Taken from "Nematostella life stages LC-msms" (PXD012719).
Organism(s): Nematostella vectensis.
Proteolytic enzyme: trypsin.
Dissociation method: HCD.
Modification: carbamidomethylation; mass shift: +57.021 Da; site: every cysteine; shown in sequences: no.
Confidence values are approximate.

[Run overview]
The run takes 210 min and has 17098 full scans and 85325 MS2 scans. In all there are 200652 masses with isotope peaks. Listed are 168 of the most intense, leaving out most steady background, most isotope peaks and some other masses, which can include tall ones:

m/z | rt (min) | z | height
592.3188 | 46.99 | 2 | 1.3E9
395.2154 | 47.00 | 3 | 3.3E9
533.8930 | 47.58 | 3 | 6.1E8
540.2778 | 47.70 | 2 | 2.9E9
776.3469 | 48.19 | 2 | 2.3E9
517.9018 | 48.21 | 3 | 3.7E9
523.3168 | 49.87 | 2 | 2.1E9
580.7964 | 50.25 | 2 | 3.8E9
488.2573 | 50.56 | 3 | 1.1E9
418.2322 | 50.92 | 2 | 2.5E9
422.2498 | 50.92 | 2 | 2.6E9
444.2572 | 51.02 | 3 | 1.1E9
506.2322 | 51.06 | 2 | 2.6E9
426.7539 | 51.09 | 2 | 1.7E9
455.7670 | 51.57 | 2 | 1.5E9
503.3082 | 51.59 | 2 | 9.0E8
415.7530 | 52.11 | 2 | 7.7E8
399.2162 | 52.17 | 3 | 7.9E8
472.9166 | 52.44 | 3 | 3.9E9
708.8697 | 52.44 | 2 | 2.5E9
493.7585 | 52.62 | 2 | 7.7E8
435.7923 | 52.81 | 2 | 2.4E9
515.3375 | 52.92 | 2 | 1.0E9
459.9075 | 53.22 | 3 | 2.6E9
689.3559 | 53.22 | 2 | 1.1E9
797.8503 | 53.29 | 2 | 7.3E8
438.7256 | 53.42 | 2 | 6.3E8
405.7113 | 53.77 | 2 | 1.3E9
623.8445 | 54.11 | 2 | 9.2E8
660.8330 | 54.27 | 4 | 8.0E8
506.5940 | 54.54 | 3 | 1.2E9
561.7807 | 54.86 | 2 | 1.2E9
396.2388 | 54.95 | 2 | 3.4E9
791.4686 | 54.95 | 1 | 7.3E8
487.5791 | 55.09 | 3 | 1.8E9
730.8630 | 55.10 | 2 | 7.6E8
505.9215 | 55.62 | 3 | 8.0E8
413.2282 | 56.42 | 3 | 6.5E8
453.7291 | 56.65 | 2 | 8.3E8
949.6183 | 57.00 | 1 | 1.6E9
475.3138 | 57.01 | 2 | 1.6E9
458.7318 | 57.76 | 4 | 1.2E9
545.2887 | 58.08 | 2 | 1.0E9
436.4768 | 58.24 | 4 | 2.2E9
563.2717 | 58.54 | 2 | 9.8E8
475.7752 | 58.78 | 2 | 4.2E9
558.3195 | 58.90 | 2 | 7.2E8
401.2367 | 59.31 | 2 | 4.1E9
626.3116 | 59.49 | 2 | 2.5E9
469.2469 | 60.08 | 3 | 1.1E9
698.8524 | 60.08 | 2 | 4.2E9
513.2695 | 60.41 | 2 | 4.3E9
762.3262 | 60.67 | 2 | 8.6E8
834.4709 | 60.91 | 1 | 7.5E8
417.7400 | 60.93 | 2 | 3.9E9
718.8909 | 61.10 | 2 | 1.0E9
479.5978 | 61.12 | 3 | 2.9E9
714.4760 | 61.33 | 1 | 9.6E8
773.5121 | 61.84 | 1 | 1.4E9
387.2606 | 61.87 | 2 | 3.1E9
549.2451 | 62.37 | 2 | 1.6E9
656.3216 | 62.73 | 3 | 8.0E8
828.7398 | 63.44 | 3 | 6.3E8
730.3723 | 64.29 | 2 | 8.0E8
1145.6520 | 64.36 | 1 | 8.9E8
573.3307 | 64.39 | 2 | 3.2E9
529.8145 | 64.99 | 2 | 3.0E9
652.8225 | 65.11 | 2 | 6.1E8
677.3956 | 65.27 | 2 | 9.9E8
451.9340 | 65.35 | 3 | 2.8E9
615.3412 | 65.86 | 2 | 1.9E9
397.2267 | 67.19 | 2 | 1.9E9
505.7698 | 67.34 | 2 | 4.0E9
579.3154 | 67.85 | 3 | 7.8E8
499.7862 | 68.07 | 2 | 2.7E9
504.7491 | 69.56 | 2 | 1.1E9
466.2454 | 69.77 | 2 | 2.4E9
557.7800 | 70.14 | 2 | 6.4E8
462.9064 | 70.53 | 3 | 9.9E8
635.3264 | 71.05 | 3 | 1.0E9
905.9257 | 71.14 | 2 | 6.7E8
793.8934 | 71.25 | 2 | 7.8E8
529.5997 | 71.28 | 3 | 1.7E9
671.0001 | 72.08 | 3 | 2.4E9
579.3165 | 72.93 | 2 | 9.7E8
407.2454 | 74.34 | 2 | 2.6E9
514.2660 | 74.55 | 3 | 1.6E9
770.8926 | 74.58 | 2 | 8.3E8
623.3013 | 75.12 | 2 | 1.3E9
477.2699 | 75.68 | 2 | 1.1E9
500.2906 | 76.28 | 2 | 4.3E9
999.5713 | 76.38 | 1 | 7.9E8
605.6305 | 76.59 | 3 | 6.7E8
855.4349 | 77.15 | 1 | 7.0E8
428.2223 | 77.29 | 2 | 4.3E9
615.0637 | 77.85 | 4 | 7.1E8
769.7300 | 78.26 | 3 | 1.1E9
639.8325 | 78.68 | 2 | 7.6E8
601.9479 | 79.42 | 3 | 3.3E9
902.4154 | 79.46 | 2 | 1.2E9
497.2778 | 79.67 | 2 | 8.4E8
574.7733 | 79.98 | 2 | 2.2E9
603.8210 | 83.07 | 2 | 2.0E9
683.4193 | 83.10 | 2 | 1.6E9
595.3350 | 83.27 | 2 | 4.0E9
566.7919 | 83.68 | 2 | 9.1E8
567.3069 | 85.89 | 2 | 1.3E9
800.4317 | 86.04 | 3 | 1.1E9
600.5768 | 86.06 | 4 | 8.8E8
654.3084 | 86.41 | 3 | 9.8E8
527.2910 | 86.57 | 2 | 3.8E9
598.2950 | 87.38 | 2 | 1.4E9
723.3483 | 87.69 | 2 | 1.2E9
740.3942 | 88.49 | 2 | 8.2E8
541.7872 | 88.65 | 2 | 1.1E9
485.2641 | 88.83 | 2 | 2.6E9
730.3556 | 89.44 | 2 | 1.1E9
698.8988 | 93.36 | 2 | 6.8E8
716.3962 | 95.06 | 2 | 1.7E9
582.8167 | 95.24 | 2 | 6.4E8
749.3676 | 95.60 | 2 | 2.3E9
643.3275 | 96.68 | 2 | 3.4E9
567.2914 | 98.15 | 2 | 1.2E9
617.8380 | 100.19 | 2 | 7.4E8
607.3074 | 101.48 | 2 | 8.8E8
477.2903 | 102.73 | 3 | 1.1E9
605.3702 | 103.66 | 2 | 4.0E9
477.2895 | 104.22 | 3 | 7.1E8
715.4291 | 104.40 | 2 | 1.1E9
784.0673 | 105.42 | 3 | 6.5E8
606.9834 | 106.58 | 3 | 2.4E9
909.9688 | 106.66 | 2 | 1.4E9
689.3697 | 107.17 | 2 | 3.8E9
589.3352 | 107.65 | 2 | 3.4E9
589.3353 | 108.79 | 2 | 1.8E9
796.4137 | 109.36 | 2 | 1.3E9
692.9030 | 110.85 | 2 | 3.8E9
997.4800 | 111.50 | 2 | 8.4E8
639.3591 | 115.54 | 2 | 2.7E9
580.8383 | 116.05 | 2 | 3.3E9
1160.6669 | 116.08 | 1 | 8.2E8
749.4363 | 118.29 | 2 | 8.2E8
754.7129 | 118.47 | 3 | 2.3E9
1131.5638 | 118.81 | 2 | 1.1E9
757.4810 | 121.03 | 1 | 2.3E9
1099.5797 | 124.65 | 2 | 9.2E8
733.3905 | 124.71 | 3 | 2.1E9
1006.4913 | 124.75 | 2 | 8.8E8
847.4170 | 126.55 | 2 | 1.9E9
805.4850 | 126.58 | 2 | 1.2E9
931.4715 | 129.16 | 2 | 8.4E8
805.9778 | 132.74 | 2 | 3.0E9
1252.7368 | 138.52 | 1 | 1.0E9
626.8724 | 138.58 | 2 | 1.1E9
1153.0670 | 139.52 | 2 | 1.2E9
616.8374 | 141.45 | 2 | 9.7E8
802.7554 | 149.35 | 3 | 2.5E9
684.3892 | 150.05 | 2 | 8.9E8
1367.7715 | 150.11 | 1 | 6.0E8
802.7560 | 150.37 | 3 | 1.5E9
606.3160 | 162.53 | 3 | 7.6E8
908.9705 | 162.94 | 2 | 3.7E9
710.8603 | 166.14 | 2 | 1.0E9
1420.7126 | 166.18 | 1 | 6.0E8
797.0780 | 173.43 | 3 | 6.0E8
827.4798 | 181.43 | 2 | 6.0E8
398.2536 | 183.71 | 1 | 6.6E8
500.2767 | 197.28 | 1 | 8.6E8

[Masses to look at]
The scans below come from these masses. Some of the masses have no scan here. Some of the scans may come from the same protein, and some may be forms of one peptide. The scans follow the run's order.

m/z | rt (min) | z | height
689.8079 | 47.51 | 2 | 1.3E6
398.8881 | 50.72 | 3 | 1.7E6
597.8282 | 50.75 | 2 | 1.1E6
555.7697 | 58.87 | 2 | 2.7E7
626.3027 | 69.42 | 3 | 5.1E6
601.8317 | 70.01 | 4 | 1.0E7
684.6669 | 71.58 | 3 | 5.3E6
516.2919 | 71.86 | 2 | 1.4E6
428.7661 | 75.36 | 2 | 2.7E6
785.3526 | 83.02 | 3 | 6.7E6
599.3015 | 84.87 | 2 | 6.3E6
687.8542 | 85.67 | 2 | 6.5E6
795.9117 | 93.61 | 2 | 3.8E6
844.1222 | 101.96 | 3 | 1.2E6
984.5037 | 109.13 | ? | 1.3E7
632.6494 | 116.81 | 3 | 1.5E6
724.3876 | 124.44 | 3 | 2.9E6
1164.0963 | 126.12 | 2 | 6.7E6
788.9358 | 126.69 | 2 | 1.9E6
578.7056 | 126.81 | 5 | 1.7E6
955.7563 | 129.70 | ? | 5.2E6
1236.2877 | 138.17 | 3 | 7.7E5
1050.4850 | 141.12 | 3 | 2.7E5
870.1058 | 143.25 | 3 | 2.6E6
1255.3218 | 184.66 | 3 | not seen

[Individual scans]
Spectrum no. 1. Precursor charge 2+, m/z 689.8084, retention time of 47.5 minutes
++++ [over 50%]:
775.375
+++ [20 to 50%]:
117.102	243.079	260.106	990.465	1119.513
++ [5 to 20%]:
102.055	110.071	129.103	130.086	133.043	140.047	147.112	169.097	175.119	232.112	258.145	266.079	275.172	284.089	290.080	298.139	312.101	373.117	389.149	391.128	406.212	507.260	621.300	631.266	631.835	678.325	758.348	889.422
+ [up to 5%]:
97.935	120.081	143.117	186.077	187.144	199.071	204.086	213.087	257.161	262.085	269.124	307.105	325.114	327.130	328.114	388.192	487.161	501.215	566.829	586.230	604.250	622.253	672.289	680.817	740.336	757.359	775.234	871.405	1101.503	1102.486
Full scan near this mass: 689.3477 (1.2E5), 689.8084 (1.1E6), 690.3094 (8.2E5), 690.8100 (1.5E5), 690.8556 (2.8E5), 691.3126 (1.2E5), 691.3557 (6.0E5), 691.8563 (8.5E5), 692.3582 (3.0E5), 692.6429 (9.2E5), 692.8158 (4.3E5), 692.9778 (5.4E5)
Proposed peptides:
* VCETNPGNTMQK - 0.99
Protein: SUEL-type lectin domain-containing protein (NEMVEDRAFT_v1g232015, A7RMJ7)
Fragment ions: 102.055 is immonium E, 129.103 is y1-H2O+, 130.086 is y1-NH3+, 133.043 is immonium C(cam), 147.112 is y1+, 232.112 is a2+, 257.161 is y2-H2O+, 258.145 is y2-NH3+, 260.106 is b2+, 262.085 is internal CE-CO, 269.124 is internal NPG, 275.172 is y2+, 290.080 is internal CE, 373.117 is internal CET-H2O, 388.192 is y7++, 389.149 is b3+, 391.128 is internal CET, 406.212 is y3+, 501.215 is internal PGNTM, 507.260 is y4+, 586.230 is b5-H2O+, 621.300 is y5+, 631.266 is y11-H2O++, 678.325 is y6+, 757.359 is y7-H2O+, 758.348 is y7-NH3+, 775.375 is y7+, 871.405 is y8-H2O+, 889.422 is y8+, 990.465 is y9+, 1101.503 is y10-H2O+, 1102.486 is y10-NH3+, 1119.513 is y10+

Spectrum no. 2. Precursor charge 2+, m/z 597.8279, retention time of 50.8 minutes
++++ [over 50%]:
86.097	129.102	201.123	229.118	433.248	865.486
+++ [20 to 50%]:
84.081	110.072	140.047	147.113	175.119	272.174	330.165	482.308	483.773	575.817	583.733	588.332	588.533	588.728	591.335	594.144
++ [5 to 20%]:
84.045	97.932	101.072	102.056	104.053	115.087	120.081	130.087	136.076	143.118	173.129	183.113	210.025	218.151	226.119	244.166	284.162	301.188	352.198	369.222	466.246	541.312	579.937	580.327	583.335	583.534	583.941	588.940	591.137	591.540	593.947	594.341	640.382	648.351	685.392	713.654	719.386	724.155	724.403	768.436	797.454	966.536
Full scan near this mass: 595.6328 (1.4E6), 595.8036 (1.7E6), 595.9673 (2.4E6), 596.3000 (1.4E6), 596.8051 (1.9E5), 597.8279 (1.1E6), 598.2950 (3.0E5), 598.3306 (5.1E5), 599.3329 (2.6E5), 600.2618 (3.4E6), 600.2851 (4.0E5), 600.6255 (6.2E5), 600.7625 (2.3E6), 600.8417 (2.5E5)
Proposed peptides:
* DLTPQVSHVAK - 0.99
Protein: Vinculin (NEMVEDRAFT_v1g245872, A7SKI3)
Fragment ions: 84.045 is immonium Q-NH3, 84.081 is immonium K-NH3, 86.097 is immonium L/I, 101.072 is immonium Q, 110.072 is immonium H, 129.102 is y1-H2O+, 130.087 is y1-NH3+, 147.113 is y1+, 201.123 is a2+, 218.151 is y2+, 226.119 is internal PQ, 229.118 is b2+, 330.165 is b3+, 433.248 is y8++, 483.773 is y9++, 541.312 is y5+, 640.382 is y6+, 648.351 is internal PQVSHV, 768.436 is y7+, 865.486 is y8+, 966.536 is y9+

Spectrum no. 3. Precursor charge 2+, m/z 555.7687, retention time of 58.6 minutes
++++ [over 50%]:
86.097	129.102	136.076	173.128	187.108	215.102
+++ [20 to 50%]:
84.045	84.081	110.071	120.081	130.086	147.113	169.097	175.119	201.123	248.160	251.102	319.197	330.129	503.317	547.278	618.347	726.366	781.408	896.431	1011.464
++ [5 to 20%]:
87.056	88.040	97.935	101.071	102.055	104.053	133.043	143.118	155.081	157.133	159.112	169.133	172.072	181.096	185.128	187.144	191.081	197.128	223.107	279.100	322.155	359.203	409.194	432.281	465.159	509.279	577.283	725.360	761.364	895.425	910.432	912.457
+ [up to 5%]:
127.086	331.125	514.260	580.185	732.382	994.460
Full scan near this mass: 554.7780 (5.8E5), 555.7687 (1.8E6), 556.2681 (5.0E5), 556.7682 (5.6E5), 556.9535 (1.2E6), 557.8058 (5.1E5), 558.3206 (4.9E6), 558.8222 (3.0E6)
Proposed peptides:
* VDDYDALATK - 0.75
Fragment ions: 84.081 is immonium K-NH3, 86.097 is immonium L/I, 88.040 is immonium D, 129.102 is y1-H2O+, 130.086 is y1-NH3+, 136.076 is immonium Y, 147.113 is y1+, 157.133 is internal AL-CO, 185.128 is internal AL, 187.108 is a2+, 215.102 is b2+, 248.160 is y2+, 319.197 is y3+, 330.129 is b3+, 432.281 is y4+, 465.159 is internal DYDA, 503.317 is y5+, 618.347 is y6+, 781.408 is y7+, 896.431 is y8+, 1011.464 is y9+

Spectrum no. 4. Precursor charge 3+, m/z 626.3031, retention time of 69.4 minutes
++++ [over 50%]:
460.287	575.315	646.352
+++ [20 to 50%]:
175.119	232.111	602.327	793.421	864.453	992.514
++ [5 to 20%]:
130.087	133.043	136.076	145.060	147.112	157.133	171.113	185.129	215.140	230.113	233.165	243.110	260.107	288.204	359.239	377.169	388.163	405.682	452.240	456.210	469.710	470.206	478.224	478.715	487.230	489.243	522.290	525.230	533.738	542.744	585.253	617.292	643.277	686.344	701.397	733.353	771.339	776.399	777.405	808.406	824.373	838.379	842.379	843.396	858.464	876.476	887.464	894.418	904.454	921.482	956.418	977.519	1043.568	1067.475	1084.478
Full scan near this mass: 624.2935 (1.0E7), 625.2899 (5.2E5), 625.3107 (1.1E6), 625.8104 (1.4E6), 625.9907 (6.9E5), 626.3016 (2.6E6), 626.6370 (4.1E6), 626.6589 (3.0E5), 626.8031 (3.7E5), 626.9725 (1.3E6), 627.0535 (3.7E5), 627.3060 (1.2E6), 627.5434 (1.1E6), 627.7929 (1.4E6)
Proposed peptides:
* AGTFEHQANQFADTAIR - 0.99
Protein: Vinculin (NEMVEDRAFT_v1g245872, A7SKI3)
Fragment ions: 157.133 is internal AI-CO, 175.119 is y1+, 185.129 is internal AI, 230.113 is b3+, 243.110 is internal NQ, 288.204 is y2+, 359.239 is y3+, 377.169 is b7-H2O++, 452.240 is y8-H2O++, 460.287 is y4+, 469.710 is b9-H2O++, 470.206 is b9-NH3++, 478.715 is b9++, 533.738 is b10-H2O++, 542.744 is b10++, 575.315 is y5+, 643.277 is b6+, 646.352 is y6+, 686.344 is y12++, 771.339 is b7+, 776.399 is y7-NH3+, 793.421 is y7+, 824.373 is b8-H2O+, 842.379 is b8+, 843.396 is b16-NH3++, 894.418 is y16-H2O++, 904.454 is y8-NH3+, 921.482 is y8+, 956.418 is b9+, 1084.478 is b10+

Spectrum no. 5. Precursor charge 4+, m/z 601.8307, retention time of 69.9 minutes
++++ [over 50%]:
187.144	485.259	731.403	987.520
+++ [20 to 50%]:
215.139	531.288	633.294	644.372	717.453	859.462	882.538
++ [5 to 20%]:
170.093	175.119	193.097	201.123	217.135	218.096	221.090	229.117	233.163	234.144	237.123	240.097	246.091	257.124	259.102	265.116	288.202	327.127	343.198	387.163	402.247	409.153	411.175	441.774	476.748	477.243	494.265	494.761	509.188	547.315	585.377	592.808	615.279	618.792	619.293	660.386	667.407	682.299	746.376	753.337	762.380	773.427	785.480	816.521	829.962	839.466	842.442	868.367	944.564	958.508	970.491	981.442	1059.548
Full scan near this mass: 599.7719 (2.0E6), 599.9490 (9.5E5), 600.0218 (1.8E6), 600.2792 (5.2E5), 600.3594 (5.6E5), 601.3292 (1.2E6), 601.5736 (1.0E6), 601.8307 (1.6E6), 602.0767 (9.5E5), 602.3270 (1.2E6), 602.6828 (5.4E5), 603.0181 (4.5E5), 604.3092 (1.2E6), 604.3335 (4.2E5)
Proposed peptides:
* IRAQEGKPNPQVVGALLGTQDGR - 0.60
Protein: COP9 signalosome complex subunit 6 (NEMVEDRAFT_v1g122914, A7SLN0), if the peptide is right
Fragment ions: 175.119 is y1+, 485.259 is y10-H2O++, 494.265 is y10++, 615.279 is y6-H2O+, 633.294 is y6+, 746.376 is y7+, 773.427 is b15++, 829.962 is b16++, 842.442 is y8-NH3+, 859.462 is y8+, 970.491 is y10-NH3+, 987.520 is y10+, 1059.548 is y21-NH3++

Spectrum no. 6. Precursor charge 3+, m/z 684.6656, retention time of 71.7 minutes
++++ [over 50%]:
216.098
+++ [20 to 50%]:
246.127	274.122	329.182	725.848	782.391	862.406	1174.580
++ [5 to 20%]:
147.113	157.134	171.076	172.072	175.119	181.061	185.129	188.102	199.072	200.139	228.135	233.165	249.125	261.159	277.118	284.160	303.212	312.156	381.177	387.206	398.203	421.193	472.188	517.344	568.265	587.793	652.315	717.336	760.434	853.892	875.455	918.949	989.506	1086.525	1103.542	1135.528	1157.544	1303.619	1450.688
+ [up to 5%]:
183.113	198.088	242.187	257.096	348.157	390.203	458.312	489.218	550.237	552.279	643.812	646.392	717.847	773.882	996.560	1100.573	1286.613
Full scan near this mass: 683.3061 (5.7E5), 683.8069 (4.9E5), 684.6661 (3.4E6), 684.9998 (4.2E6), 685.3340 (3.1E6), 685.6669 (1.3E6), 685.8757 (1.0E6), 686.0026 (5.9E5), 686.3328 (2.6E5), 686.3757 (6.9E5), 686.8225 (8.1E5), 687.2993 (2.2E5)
Proposed peptides:
* TNICIFEANNDNETLRK - 0.99
Protein: W2 domain-containing protein (NEMVEDRAFT_v1g241916, A7S047)
Fragment ions: 147.113 is y1+, 188.102 is a2+, 198.088 is b2-H2O+, 199.072 is b2-NH3+, 200.139 is y3-NH3++, 216.098 is b2+, 228.135 is internal NI, 233.165 is internal IF-CO, 246.127 is internal IC-CO, 249.125 is internal FE-CO, 261.159 is internal IF, 274.122 is internal IC, 277.118 is internal FE, 303.212 is y2+, 312.156 is b3-NH3+, 329.182 is b3+, 348.157 is internal FEA, 387.206 is internal ICI, 390.203 is internal IFE, 421.193 is internal CIF, 472.188 is b4-NH3+, 517.344 is y4+, 552.279 is y9++, 587.793 is y10++, 646.392 is y5+, 652.315 is y11++, 717.336 is y12-NH3++, 725.848 is y12++, 760.434 is y6+, 773.882 is y13-NH3++, 782.391 is y13++, 853.892 is y14-NH3++, 862.406 is y14++, 875.455 is y7+, 918.949 is y15++, 989.506 is y8+, 1086.525 is y9-NH3+, 1103.542 is y9+, 1157.544 is y10-NH3+, 1174.580 is y10+, 1303.619 is y11+, 1450.688 is y12+

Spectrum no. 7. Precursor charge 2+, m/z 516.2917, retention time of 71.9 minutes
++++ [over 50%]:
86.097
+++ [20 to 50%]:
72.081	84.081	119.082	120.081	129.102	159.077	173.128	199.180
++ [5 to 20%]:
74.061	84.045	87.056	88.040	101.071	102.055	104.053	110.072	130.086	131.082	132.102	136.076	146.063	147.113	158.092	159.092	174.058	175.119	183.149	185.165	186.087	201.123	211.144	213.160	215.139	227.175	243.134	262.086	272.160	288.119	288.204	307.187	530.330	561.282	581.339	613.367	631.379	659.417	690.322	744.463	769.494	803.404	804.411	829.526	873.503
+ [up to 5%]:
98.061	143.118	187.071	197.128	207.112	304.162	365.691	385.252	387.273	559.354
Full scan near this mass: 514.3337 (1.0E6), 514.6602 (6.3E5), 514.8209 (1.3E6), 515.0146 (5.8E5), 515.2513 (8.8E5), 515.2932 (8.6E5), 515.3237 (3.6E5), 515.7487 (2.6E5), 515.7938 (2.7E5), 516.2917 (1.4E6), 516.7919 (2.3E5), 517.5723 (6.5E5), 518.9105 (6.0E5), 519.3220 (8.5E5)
Proposed peptides:
* SAEITEIIR - 0.99
Protein: Vinculin (NEMVEDRAFT_v1g245872, A7SKI3)
Fragment ions: 74.061 is immonium T, 84.045 is immonium E-H2O, 86.097 is immonium L/I, 102.055 is immonium E, 131.082 is a2+, 158.092 is y1-NH3+, 159.077 is b2+, 175.119 is y1+, 288.119 is b3+, 288.204 is y2+, 307.187 is y5-H2O++, 530.330 is y4+, 613.367 is y5-H2O+, 631.379 is y5+, 744.463 is y6+, 873.503 is y7+

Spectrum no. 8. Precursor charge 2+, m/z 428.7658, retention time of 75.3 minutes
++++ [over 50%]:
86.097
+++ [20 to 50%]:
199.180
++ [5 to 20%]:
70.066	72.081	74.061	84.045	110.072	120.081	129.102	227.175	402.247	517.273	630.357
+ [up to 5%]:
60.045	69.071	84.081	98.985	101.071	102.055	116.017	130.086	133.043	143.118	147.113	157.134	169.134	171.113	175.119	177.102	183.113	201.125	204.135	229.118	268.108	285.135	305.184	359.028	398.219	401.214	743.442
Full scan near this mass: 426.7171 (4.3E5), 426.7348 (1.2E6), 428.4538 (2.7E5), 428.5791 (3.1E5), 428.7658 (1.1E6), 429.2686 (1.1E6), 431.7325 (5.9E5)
Proposed peptides:
* ILLDNLR - 0.98
Protein: Vinculin (NEMVEDRAFT_v1g245872, A7SKI3)
Fragment ions: 86.097 is immonium L/I, 175.119 is y1+, 199.180 is a2+, 201.125 is internal LD-CO, 227.175 is b2+, 229.118 is internal LD, 402.247 is y3+, 517.273 is y4+, 630.357 is y5+, 743.442 is y6+

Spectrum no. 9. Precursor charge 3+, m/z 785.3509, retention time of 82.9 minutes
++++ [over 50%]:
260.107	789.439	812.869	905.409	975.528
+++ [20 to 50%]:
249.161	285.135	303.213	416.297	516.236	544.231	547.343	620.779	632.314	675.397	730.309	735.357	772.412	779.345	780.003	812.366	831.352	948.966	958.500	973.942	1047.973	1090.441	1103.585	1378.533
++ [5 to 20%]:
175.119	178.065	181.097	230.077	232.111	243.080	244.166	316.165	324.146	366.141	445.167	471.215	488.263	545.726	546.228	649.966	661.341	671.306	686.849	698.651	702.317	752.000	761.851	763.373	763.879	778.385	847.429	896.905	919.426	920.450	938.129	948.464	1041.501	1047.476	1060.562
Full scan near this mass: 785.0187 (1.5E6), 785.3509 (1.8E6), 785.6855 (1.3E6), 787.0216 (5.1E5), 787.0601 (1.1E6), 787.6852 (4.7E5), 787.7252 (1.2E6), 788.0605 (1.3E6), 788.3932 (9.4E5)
Proposed peptides: no peptide assigned

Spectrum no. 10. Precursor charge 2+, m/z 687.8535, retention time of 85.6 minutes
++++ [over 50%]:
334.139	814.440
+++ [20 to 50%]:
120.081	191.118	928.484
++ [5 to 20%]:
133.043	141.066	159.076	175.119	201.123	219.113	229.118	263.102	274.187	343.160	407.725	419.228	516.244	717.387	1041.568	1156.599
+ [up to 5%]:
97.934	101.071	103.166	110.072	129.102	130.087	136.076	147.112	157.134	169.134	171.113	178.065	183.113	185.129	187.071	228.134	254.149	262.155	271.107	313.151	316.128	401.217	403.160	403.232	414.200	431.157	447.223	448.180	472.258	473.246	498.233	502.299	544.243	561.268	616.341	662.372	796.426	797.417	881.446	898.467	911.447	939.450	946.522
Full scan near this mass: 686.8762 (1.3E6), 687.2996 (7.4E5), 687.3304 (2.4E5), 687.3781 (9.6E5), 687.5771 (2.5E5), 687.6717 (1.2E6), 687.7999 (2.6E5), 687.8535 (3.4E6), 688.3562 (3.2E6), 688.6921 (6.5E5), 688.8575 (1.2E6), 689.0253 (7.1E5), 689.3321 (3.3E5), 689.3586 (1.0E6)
Proposed peptides:
* AFDLNPTNVEVR - 0.99
Protein: EF-hand domain-containing protein (NEMVEDRAFT_v1g236688, A7RVT6)
Fragment ions: 120.081 is immonium F, 175.119 is y1+, 191.118 is a2+, 201.123 is internal DL-CO, 219.113 is b2+, 228.134 is internal LN, 229.118 is internal DL, 263.102 is internal FD, 274.187 is y2+, 313.151 is internal NPT, 316.128 is b3-H2O+, 334.139 is b3+, 343.160 is internal DLN, 403.232 is y3+, 407.725 is y7++, 419.228 is a4+, 447.223 is b4+, 502.299 is y4+, 544.243 is b5-NH3+, 561.268 is b5+, 616.341 is y5+, 717.387 is y6+, 796.426 is y7-H2O+, 797.417 is y7-NH3+, 814.440 is y7+, 928.484 is y8+, 1041.568 is y9+, 1156.599 is y10+

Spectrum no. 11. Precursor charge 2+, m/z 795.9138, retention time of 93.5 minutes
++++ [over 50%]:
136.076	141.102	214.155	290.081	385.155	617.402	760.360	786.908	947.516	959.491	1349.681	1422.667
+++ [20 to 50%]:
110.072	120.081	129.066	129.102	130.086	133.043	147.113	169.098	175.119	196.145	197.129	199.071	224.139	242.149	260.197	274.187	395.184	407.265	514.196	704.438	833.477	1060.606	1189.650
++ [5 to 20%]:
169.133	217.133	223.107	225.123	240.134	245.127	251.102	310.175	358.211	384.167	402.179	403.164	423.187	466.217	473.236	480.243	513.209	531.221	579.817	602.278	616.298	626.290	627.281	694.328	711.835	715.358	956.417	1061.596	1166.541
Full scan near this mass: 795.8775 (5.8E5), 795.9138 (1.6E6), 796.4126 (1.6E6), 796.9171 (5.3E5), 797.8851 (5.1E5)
Proposed peptides:
* QICEINESPIFLK - 0.99
Protein: COP9 signalosome complex subunit 6 (NEMVEDRAFT_v1g122914, A7SLN0)
Fragment ions: 120.081 is immonium F, 129.102 is y1-H2O+, 130.086 is y1-NH3+, 133.043 is immonium C(cam), 147.113 is y1+, 214.155 is a2+, 224.139 is b2-H2O+, 225.123 is b2-NH3+, 242.149 is b2+, 260.197 is y2+, 290.081 is internal CE, 358.211 is internal PIF, 384.167 is b3-H2O+, 385.155 is b3-NH3+, 402.179 is b3+, 403.164 is internal ICE, 407.265 is y3+, 513.209 is b4-H2O+, 514.196 is b4-NH3+, 531.221 is b4+, 617.402 is y5+, 626.290 is b5-H2O+, 627.281 is b5-NH3+, 704.438 is y6+, 786.908 is p-H2O++, 833.477 is y7+, 947.516 is y8+, 956.417 is b8-H2O+, 1060.606 is y9+, 1166.541 is b10-H2O+, 1189.650 is y10+, 1349.681 is y11+

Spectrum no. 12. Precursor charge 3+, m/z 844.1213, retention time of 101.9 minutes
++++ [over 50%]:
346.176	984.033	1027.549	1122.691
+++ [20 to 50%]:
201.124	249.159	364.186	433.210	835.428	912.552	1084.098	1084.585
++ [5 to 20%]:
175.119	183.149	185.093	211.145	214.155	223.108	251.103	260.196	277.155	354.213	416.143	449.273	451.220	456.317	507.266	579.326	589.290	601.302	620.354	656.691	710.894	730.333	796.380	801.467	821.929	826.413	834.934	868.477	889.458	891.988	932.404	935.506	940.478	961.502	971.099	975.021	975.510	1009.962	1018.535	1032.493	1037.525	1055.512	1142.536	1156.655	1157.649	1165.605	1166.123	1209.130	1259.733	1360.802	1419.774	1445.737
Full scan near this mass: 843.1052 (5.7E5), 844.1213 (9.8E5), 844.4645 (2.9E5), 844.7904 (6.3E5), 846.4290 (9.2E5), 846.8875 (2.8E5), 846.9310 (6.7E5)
Proposed peptides:
* ISYLSPSSSFTTHPLPLNQTVLK - 0.99
Protein: Integrator complex subunit 9 homolog (ints9, A7SBF0)
Fragment ions: 183.149 is internal PL-CO, 185.093 is internal SP, 201.124 is b2+, 211.145 is internal PL, 223.108 is internal SY-CO, 249.159 is internal YL-CO, 251.103 is internal SY, 260.196 is y2+, 277.155 is internal YL, 346.176 is b3-H2O+, 364.186 is b3+, 451.220 is internal SYLS, 835.428 is b8+, 891.988 is y16++, 912.552 is y8+, 935.506 is y17++, 975.021 is y18-H2O++, 975.510 is y18-NH3++, 984.033 is y18++, 1018.535 is y19-H2O++, 1027.549 is y19++, 1084.098 is y20++, 1122.691 is y10+, 1165.605 is y21++, 1209.130 is y22++, 1259.733 is y11+, 1360.802 is y12+

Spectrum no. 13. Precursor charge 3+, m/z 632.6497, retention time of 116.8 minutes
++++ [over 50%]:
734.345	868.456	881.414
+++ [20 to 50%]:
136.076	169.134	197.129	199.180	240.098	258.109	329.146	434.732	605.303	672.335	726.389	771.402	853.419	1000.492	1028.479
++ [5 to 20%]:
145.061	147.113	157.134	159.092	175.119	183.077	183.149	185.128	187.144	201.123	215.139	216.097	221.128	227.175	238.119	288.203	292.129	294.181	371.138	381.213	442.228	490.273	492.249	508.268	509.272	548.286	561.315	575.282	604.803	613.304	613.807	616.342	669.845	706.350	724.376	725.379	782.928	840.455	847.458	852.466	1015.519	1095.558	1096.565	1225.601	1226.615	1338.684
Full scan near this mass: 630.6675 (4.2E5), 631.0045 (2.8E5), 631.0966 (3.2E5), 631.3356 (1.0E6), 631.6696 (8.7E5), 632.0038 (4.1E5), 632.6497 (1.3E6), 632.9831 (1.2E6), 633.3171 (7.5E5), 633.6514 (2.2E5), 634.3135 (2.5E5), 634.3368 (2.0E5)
Proposed peptides:
* RVSFDEFFPVYQSFK - 0.99
Protein: EF-hand domain-containing protein (NEMVEDRAFT_v1g236688, A7RVT6)
Fragment ions: 136.076 is immonium Y, 147.113 is y1+, 169.134 is internal PV-CO, 197.129 is internal PV, 216.097 is internal QS, 292.129 is internal YQ, 294.181 is y2+, 381.213 is y3+, 434.732 is y7++, 490.273 is b4+, 492.249 is y4-NH3+, 508.268 is y8++, 509.272 is y4+, 575.282 is internal PVYQS, 605.303 is b5+, 672.335 is y5+, 706.350 is a6+, 734.345 is b6+, 771.402 is y6+, 853.419 is a7+, 868.456 is y7+, 881.414 is b7+, 1000.492 is a8+, 1015.519 is y8+, 1028.479 is b8+

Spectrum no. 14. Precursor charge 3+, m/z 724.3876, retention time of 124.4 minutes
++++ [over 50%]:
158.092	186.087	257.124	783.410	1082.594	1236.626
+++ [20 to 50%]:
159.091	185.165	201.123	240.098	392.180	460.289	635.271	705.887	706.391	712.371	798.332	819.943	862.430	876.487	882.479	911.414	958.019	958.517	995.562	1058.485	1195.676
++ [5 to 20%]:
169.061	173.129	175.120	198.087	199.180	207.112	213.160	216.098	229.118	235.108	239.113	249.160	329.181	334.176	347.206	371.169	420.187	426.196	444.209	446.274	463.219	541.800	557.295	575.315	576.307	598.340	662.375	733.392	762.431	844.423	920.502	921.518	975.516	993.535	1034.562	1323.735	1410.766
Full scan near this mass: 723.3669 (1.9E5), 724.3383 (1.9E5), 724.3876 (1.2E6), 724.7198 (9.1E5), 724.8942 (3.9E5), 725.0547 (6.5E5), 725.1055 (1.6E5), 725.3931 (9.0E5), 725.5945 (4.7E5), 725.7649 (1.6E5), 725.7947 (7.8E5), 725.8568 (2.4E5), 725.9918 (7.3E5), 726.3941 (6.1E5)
Proposed peptides:
* NAAYLDLSQISLVAHDIATR - 0.99
Protein: Dihydrolipoamide acetyltransferase component of pyruvate dehydrogenase complex (NEMVEDRAFT_v1g190464, A7SJI4)
Fragment ions: 158.092 is a2+, 169.061 is b2-NH3+, 173.129 is internal LS-CO, 175.120 is y1+, 185.165 is internal LV-CO, 186.087 is b2+, 198.087 is internal SQ-H2O, 201.123 is internal LS, 207.112 is internal AY-CO, 213.160 is internal LV, 216.098 is internal SQ, 229.118 is internal LD, 235.108 is internal AY, 239.113 is b3-H2O+, 240.098 is b3-NH3+, 257.124 is b3+, 329.181 is internal LSQ, 347.206 is y3+, 392.180 is internal YLD, 420.187 is b4+, 444.209 is internal DLSQ, 460.289 is y4+, 463.219 is internal AYLD, 541.800 is y10++, 575.315 is y5+, 598.340 is y11++, 662.375 is y12++, 705.887 is y13++, 706.391 is y13++ isotope, 712.371 is y6+, 762.431 is y14++, 783.410 is y7+, 819.943 is y15++, 876.487 is y16++, 882.479 is y8+, 958.019 is y17++, 958.517 is y17++ isotope, 993.535 is y18++, 995.562 is y9+, 1082.594 is y10+, 1195.676 is y11+, 1323.735 is y12+, 1410.766 is y13+

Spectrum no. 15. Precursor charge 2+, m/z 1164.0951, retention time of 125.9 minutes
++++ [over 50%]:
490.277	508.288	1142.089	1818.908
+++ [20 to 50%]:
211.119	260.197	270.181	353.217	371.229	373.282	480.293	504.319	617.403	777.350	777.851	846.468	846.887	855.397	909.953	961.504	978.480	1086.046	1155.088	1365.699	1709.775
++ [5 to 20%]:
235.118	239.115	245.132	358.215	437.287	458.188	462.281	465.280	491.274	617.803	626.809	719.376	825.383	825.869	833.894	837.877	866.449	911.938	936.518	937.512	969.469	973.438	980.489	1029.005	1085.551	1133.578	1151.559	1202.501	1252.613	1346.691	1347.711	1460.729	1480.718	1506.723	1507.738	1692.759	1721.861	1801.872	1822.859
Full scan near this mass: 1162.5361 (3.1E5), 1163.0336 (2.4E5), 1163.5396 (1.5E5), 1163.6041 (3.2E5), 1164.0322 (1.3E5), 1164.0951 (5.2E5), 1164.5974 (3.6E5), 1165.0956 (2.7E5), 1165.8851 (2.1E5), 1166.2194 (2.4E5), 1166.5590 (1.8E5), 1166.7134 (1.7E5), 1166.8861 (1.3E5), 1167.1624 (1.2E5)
Proposed peptides:
* ADARRVGACHDSHYLLMILK as its M+1 isotope - 0.60
Protein: Uncharacterized protein (NEMVEDRAFT_v1g203643, A7RXK8), if the peptide is right
Fragment ions: 260.197 is y2+, 358.215 is internal LLM, 373.282 is y3+, 504.319 is y4+, 617.403 is y5+, 846.887 is b15-NH3++, 855.397 is b15++, 911.938 is b16++, 1155.088 is p-NH3++, 1692.759 is b15-NH3+, 1709.775 is b15+, 1822.859 is b16+

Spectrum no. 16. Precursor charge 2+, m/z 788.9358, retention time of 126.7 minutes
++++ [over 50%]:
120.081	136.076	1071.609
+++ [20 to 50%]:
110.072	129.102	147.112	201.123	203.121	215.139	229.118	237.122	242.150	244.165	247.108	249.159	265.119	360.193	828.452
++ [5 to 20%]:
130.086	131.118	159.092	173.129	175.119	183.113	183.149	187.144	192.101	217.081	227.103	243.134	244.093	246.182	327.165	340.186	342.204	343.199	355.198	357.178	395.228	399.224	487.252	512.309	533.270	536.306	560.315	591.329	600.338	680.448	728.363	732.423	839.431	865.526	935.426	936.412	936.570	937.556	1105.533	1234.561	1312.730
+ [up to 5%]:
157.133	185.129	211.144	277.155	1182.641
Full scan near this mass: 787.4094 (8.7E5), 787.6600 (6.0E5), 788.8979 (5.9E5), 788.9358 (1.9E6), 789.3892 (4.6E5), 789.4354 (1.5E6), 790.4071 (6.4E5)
Proposed peptides:
* YTLQPLEFLVEPK - 0.99
Protein: Integrator complex subunit 9 homolog (ints9, A7SBF0)
Fragment ions: 120.081 is immonium F, 129.102 is y1-H2O+, 130.086 is y1-NH3+, 136.076 is immonium Y, 147.112 is y1+, 183.149 is internal PL-CO, 187.144 is internal TL-CO, 201.123 is internal VE-CO, 211.144 is internal PL, 215.139 is internal TL, 227.103 is internal EP, 229.118 is internal VE, 237.122 is a2+, 242.150 is internal LQ, 243.134 is internal LE, 244.165 is y2+, 247.108 is b2-H2O+, 265.119 is b2+, 340.186 is internal PLE, 342.204 is internal LVE, 343.199 is internal TLQ, 355.198 is y3-H2O+, 360.193 is b3-H2O+, 487.252 is internal PLEF, 536.306 is y9++, 591.329 is y10-H2O++, 600.338 is y10++, 732.423 is y6+, 1071.609 is y9+, 1182.641 is y10-NH3+, 1312.730 is y11+

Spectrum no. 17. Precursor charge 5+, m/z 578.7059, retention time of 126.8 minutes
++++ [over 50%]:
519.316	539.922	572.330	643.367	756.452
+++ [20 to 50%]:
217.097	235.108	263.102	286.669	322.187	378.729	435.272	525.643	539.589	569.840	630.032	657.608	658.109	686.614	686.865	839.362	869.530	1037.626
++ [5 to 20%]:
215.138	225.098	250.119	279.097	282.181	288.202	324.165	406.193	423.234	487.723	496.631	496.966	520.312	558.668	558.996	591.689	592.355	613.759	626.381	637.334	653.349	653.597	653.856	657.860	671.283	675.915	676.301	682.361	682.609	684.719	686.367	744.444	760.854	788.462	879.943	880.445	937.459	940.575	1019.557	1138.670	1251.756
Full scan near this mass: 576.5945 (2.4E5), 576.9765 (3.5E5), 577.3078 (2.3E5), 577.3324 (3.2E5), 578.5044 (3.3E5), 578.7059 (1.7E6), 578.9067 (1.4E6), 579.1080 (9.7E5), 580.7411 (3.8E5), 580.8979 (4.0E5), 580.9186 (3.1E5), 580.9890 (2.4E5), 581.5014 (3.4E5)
Proposed peptides: unassigned

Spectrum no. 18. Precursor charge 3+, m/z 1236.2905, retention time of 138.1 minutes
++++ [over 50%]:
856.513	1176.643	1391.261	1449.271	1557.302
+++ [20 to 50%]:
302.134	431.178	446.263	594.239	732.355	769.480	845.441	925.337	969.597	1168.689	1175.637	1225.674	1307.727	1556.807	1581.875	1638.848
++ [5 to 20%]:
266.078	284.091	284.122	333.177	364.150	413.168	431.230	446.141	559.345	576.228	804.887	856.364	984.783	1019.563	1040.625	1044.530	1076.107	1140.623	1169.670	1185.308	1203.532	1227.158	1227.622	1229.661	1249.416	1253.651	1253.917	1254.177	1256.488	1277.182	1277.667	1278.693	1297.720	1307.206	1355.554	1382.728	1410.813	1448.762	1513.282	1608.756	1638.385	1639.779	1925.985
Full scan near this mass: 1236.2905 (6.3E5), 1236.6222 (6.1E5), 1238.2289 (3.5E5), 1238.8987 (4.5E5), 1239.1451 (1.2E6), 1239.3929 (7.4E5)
Proposed peptides:
* TEAEYSEDPAYVAELNDKVGNLEQAISPLIIDAK as its M+1 isotope - 0.99
Protein: Vinculin (NEMVEDRAFT_v1g245872, A7SKI3)
Fragment ions: 284.122 is b3-H2O+, 302.134 is b3+, 333.177 is y3+, 364.150 is internal AEY, 413.168 is b4-H2O+, 431.178 is b4+, 431.230 is internal PAYV, 446.263 is y4+, 559.345 is y5+, 576.228 is b5-H2O+, 594.239 is b5+, 769.480 is y7+, 856.513 is y8+, 925.337 is b8+, 969.597 is y9+, 1019.563 is y19++, 1040.625 is y10+, 1076.107 is y20++, 1140.623 is y21++, 1168.689 is y11+, 1225.674 is y23++, 1256.488 is b11+, 1297.720 is y12+, 1307.206 is y24++, 1355.554 is b12+, 1382.728 is y26-NH3++, 1391.261 is y26++, 1410.813 is y13+, 1448.762 is y27++, 1449.271 is y27++ isotope, 1513.282 is y28++, 1556.807 is y29++, 1557.302 is y29++ isotope, 1581.875 is y15+

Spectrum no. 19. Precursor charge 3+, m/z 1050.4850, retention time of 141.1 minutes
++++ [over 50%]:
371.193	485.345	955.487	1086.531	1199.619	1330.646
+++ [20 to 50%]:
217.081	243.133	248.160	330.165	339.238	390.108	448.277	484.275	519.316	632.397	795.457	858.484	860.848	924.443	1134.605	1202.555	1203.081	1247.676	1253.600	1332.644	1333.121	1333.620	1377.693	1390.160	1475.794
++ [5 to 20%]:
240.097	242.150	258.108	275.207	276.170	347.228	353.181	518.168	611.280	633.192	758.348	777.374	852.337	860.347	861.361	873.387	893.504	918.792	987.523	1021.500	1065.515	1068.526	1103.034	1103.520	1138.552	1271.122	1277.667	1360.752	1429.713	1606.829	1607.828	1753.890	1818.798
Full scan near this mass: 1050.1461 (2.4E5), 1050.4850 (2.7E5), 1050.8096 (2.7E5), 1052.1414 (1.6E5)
Proposed peptides:
* TDIFKGDFYDQCNDVMLMCYLATVTK as its M+1 isotope - 0.85
Protein: COP9 signalosome complex subunit 6 (NEMVEDRAFT_v1g122914, A7SLN0)
Fragment ions: 217.081 is b2+, 248.160 is y2+, 276.170 is internal FK, 330.165 is b3+, 347.228 is y3+, 390.108 is internal CND, 448.277 is y4+, 518.168 is internal DQCN, 519.316 is y5+, 632.397 is y6+, 777.374 is b7+, 795.457 is y7+, 860.347 is b14++, 860.848 is b14++ isotope, 924.443 is b8+, 955.487 is y8+, 1068.526 is y9-H2O+, 1086.531 is y9+, 1199.619 is y10+, 1202.555 is b10+, 1330.646 is y11+, 1429.713 is y12+, 1818.798 is b15+

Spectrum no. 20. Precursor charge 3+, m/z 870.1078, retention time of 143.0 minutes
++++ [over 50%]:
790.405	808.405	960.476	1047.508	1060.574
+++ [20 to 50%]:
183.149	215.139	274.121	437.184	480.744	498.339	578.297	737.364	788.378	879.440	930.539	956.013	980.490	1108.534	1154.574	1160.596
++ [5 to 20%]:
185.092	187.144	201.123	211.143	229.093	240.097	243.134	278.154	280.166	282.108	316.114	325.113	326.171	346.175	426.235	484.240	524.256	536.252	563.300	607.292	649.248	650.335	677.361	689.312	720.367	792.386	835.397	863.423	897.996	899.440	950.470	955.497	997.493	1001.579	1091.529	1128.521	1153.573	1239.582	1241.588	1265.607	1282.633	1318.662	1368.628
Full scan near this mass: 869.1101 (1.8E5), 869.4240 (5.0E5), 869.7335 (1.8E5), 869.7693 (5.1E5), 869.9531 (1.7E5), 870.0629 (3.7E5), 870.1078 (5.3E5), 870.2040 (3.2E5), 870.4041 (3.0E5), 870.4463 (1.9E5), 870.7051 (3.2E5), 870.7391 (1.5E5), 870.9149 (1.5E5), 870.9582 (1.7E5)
Proposed peptides:
* EIPATVDGMLGGFSAISPADVWGSTK as its M+2 isotope - 0.90
Protein: Alpha N-terminal protein methyltransferase 1 (NEMVEDRAFT_v1g131345, A7STP3)
Fragment ions: 215.139 is a2+, 243.134 is b2+, 480.744 is y9++, 484.240 is internal PATVD, 524.256 is y10++, 578.297 is y5+, 677.361 is y6+, 792.386 is y7+, 863.423 is y8+, 960.476 is y9+, 1047.508 is y10+, 1160.596 is y11+, 1318.662 is y13+

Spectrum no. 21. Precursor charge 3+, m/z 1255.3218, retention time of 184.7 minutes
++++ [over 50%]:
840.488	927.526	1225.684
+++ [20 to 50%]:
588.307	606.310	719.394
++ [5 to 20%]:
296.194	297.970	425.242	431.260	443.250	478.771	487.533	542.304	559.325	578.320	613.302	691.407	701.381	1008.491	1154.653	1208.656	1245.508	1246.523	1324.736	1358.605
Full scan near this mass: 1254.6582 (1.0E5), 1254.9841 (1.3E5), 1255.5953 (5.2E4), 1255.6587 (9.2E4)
Proposed peptides:
* SLLEYLPVGEMVEEMQDLLTFVANLSPAIQNVAK as its M+2 isotope - 0.90
Protein: Vinculin (NEMVEDRAFT_v1g245872, A7SKI3)
Fragment ions: 296.194 is b3-H2O+, 425.242 is b4-H2O+, 431.260 is y4+, 443.250 is b4+, 542.304 is y5-NH3+, 559.325 is y5+, 578.320 is a5+, 588.307 is b5-H2O+, 606.310 is b5+, 613.302 is internal PVGEMV, 701.381 is b6-H2O+, 719.394 is b6+, 840.488 is y8+, 927.526 is y9+, 1154.653 is y11+, 1208.656 is y12-NH3+, 1225.684 is y12+, 1324.736 is y13+

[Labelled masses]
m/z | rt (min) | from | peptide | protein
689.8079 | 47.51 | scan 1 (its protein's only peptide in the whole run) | VCETNPGNTMQK | SUEL-type lectin domain-containing protein (A7RMJ7) (rests on one peptide)
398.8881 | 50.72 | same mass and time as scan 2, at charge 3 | DLTPQVSHVAK | Vinculin (A7SKI3)
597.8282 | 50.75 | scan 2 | DLTPQVSHVAK | Vinculin (A7SKI3)
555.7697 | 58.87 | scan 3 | VDDYDALATK (uncertain) | -
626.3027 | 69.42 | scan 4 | AGTFEHQANQFADTAIR | Vinculin (A7SKI3)
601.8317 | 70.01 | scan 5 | IRAQEGKPNPQVVGALLGTQDGR (uncertain) | COP9 signalosome complex subunit 6 (A7SLN0), if the peptide is right
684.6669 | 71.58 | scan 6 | TNICIFEANNDNETLRK | W2 domain-containing protein (A7S047)
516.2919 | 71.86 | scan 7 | SAEITEIIR | Vinculin (A7SKI3)
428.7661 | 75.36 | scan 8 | ILLDNLR | Vinculin (A7SKI3)
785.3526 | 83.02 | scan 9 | unknown | -
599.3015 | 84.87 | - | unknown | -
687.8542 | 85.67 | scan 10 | AFDLNPTNVEVR | EF-hand domain-containing protein (A7RVT6)
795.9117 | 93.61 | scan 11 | QICEINESPIFLK | COP9 signalosome complex subunit 6 (A7SLN0)
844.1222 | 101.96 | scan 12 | ISYLSPSSSFTTHPLPLNQTVLK | ints9
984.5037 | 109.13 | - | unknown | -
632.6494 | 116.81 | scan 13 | RVSFDEFFPVYQSFK | EF-hand domain-containing protein (A7RVT6)
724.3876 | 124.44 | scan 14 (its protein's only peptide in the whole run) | NAAYLDLSQISLVAHDIATR | Dihydrolipoamide acetyltransferase component of pyruvate dehydrogenase complex (A7SJI4) (rests on one peptide)
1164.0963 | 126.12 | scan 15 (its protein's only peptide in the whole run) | ADARRVGACHDSHYLLMILK as its M+1 isotope (uncertain) | Uncharacterized protein (A7RXK8), if the peptide is right (rests on one peptide)
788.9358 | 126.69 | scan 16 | YTLQPLEFLVEPK | ints9
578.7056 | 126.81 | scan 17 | unknown | -
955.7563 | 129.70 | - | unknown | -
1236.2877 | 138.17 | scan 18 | TEAEYSEDPAYVAELNDKVGNLEQAISPLIIDAK as its M+1 isotope | Vinculin (A7SKI3)
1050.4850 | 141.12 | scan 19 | TDIFKGDFYDQCNDVMLMCYLATVTK as its M+1 isotope | COP9 signalosome complex subunit 6 (A7SLN0)
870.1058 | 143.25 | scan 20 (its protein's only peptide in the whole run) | EIPATVDGMLGGFSAISPADVWGSTK as its M+2 isotope | Alpha N-terminal protein methyltransferase 1 (A7STP3) (rests on one peptide)
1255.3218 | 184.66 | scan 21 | SLLEYLPVGEMVEEMQDLLTFVANLSPAIQNVAK as its M+2 isotope | Vinculin (A7SKI3)

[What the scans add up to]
- Scans 2, 4, 7, 8, 18 and 21: 6 peptides of Vinculin (NEMVEDRAFT_v1g245872, A7SKI3). These scans cover residues 139-172, 235-243, 519-535, 546-552, 560-570 and 659-692 of its 901 residues.
- Scans 10 and 13: 2 peptides of EF-hand domain-containing protein (NEMVEDRAFT_v1g236688, A7RVT6). These scans cover residues 39-50 and 63-77 of its 152 residues.
- Scans 11 and 19: 2 peptides of COP9 signalosome complex subunit 6 (NEMVEDRAFT_v1g122914, A7SLN0). These scans cover residues 129-141 and 260-285 of its 315 residues. Scan 5 may belong here too.
- Scans 12 and 16: 2 peptides of Integrator complex subunit 9 homolog (ints9, A7SBF0). These scans cover residues 238-260 and 556-568 of its 660 residues.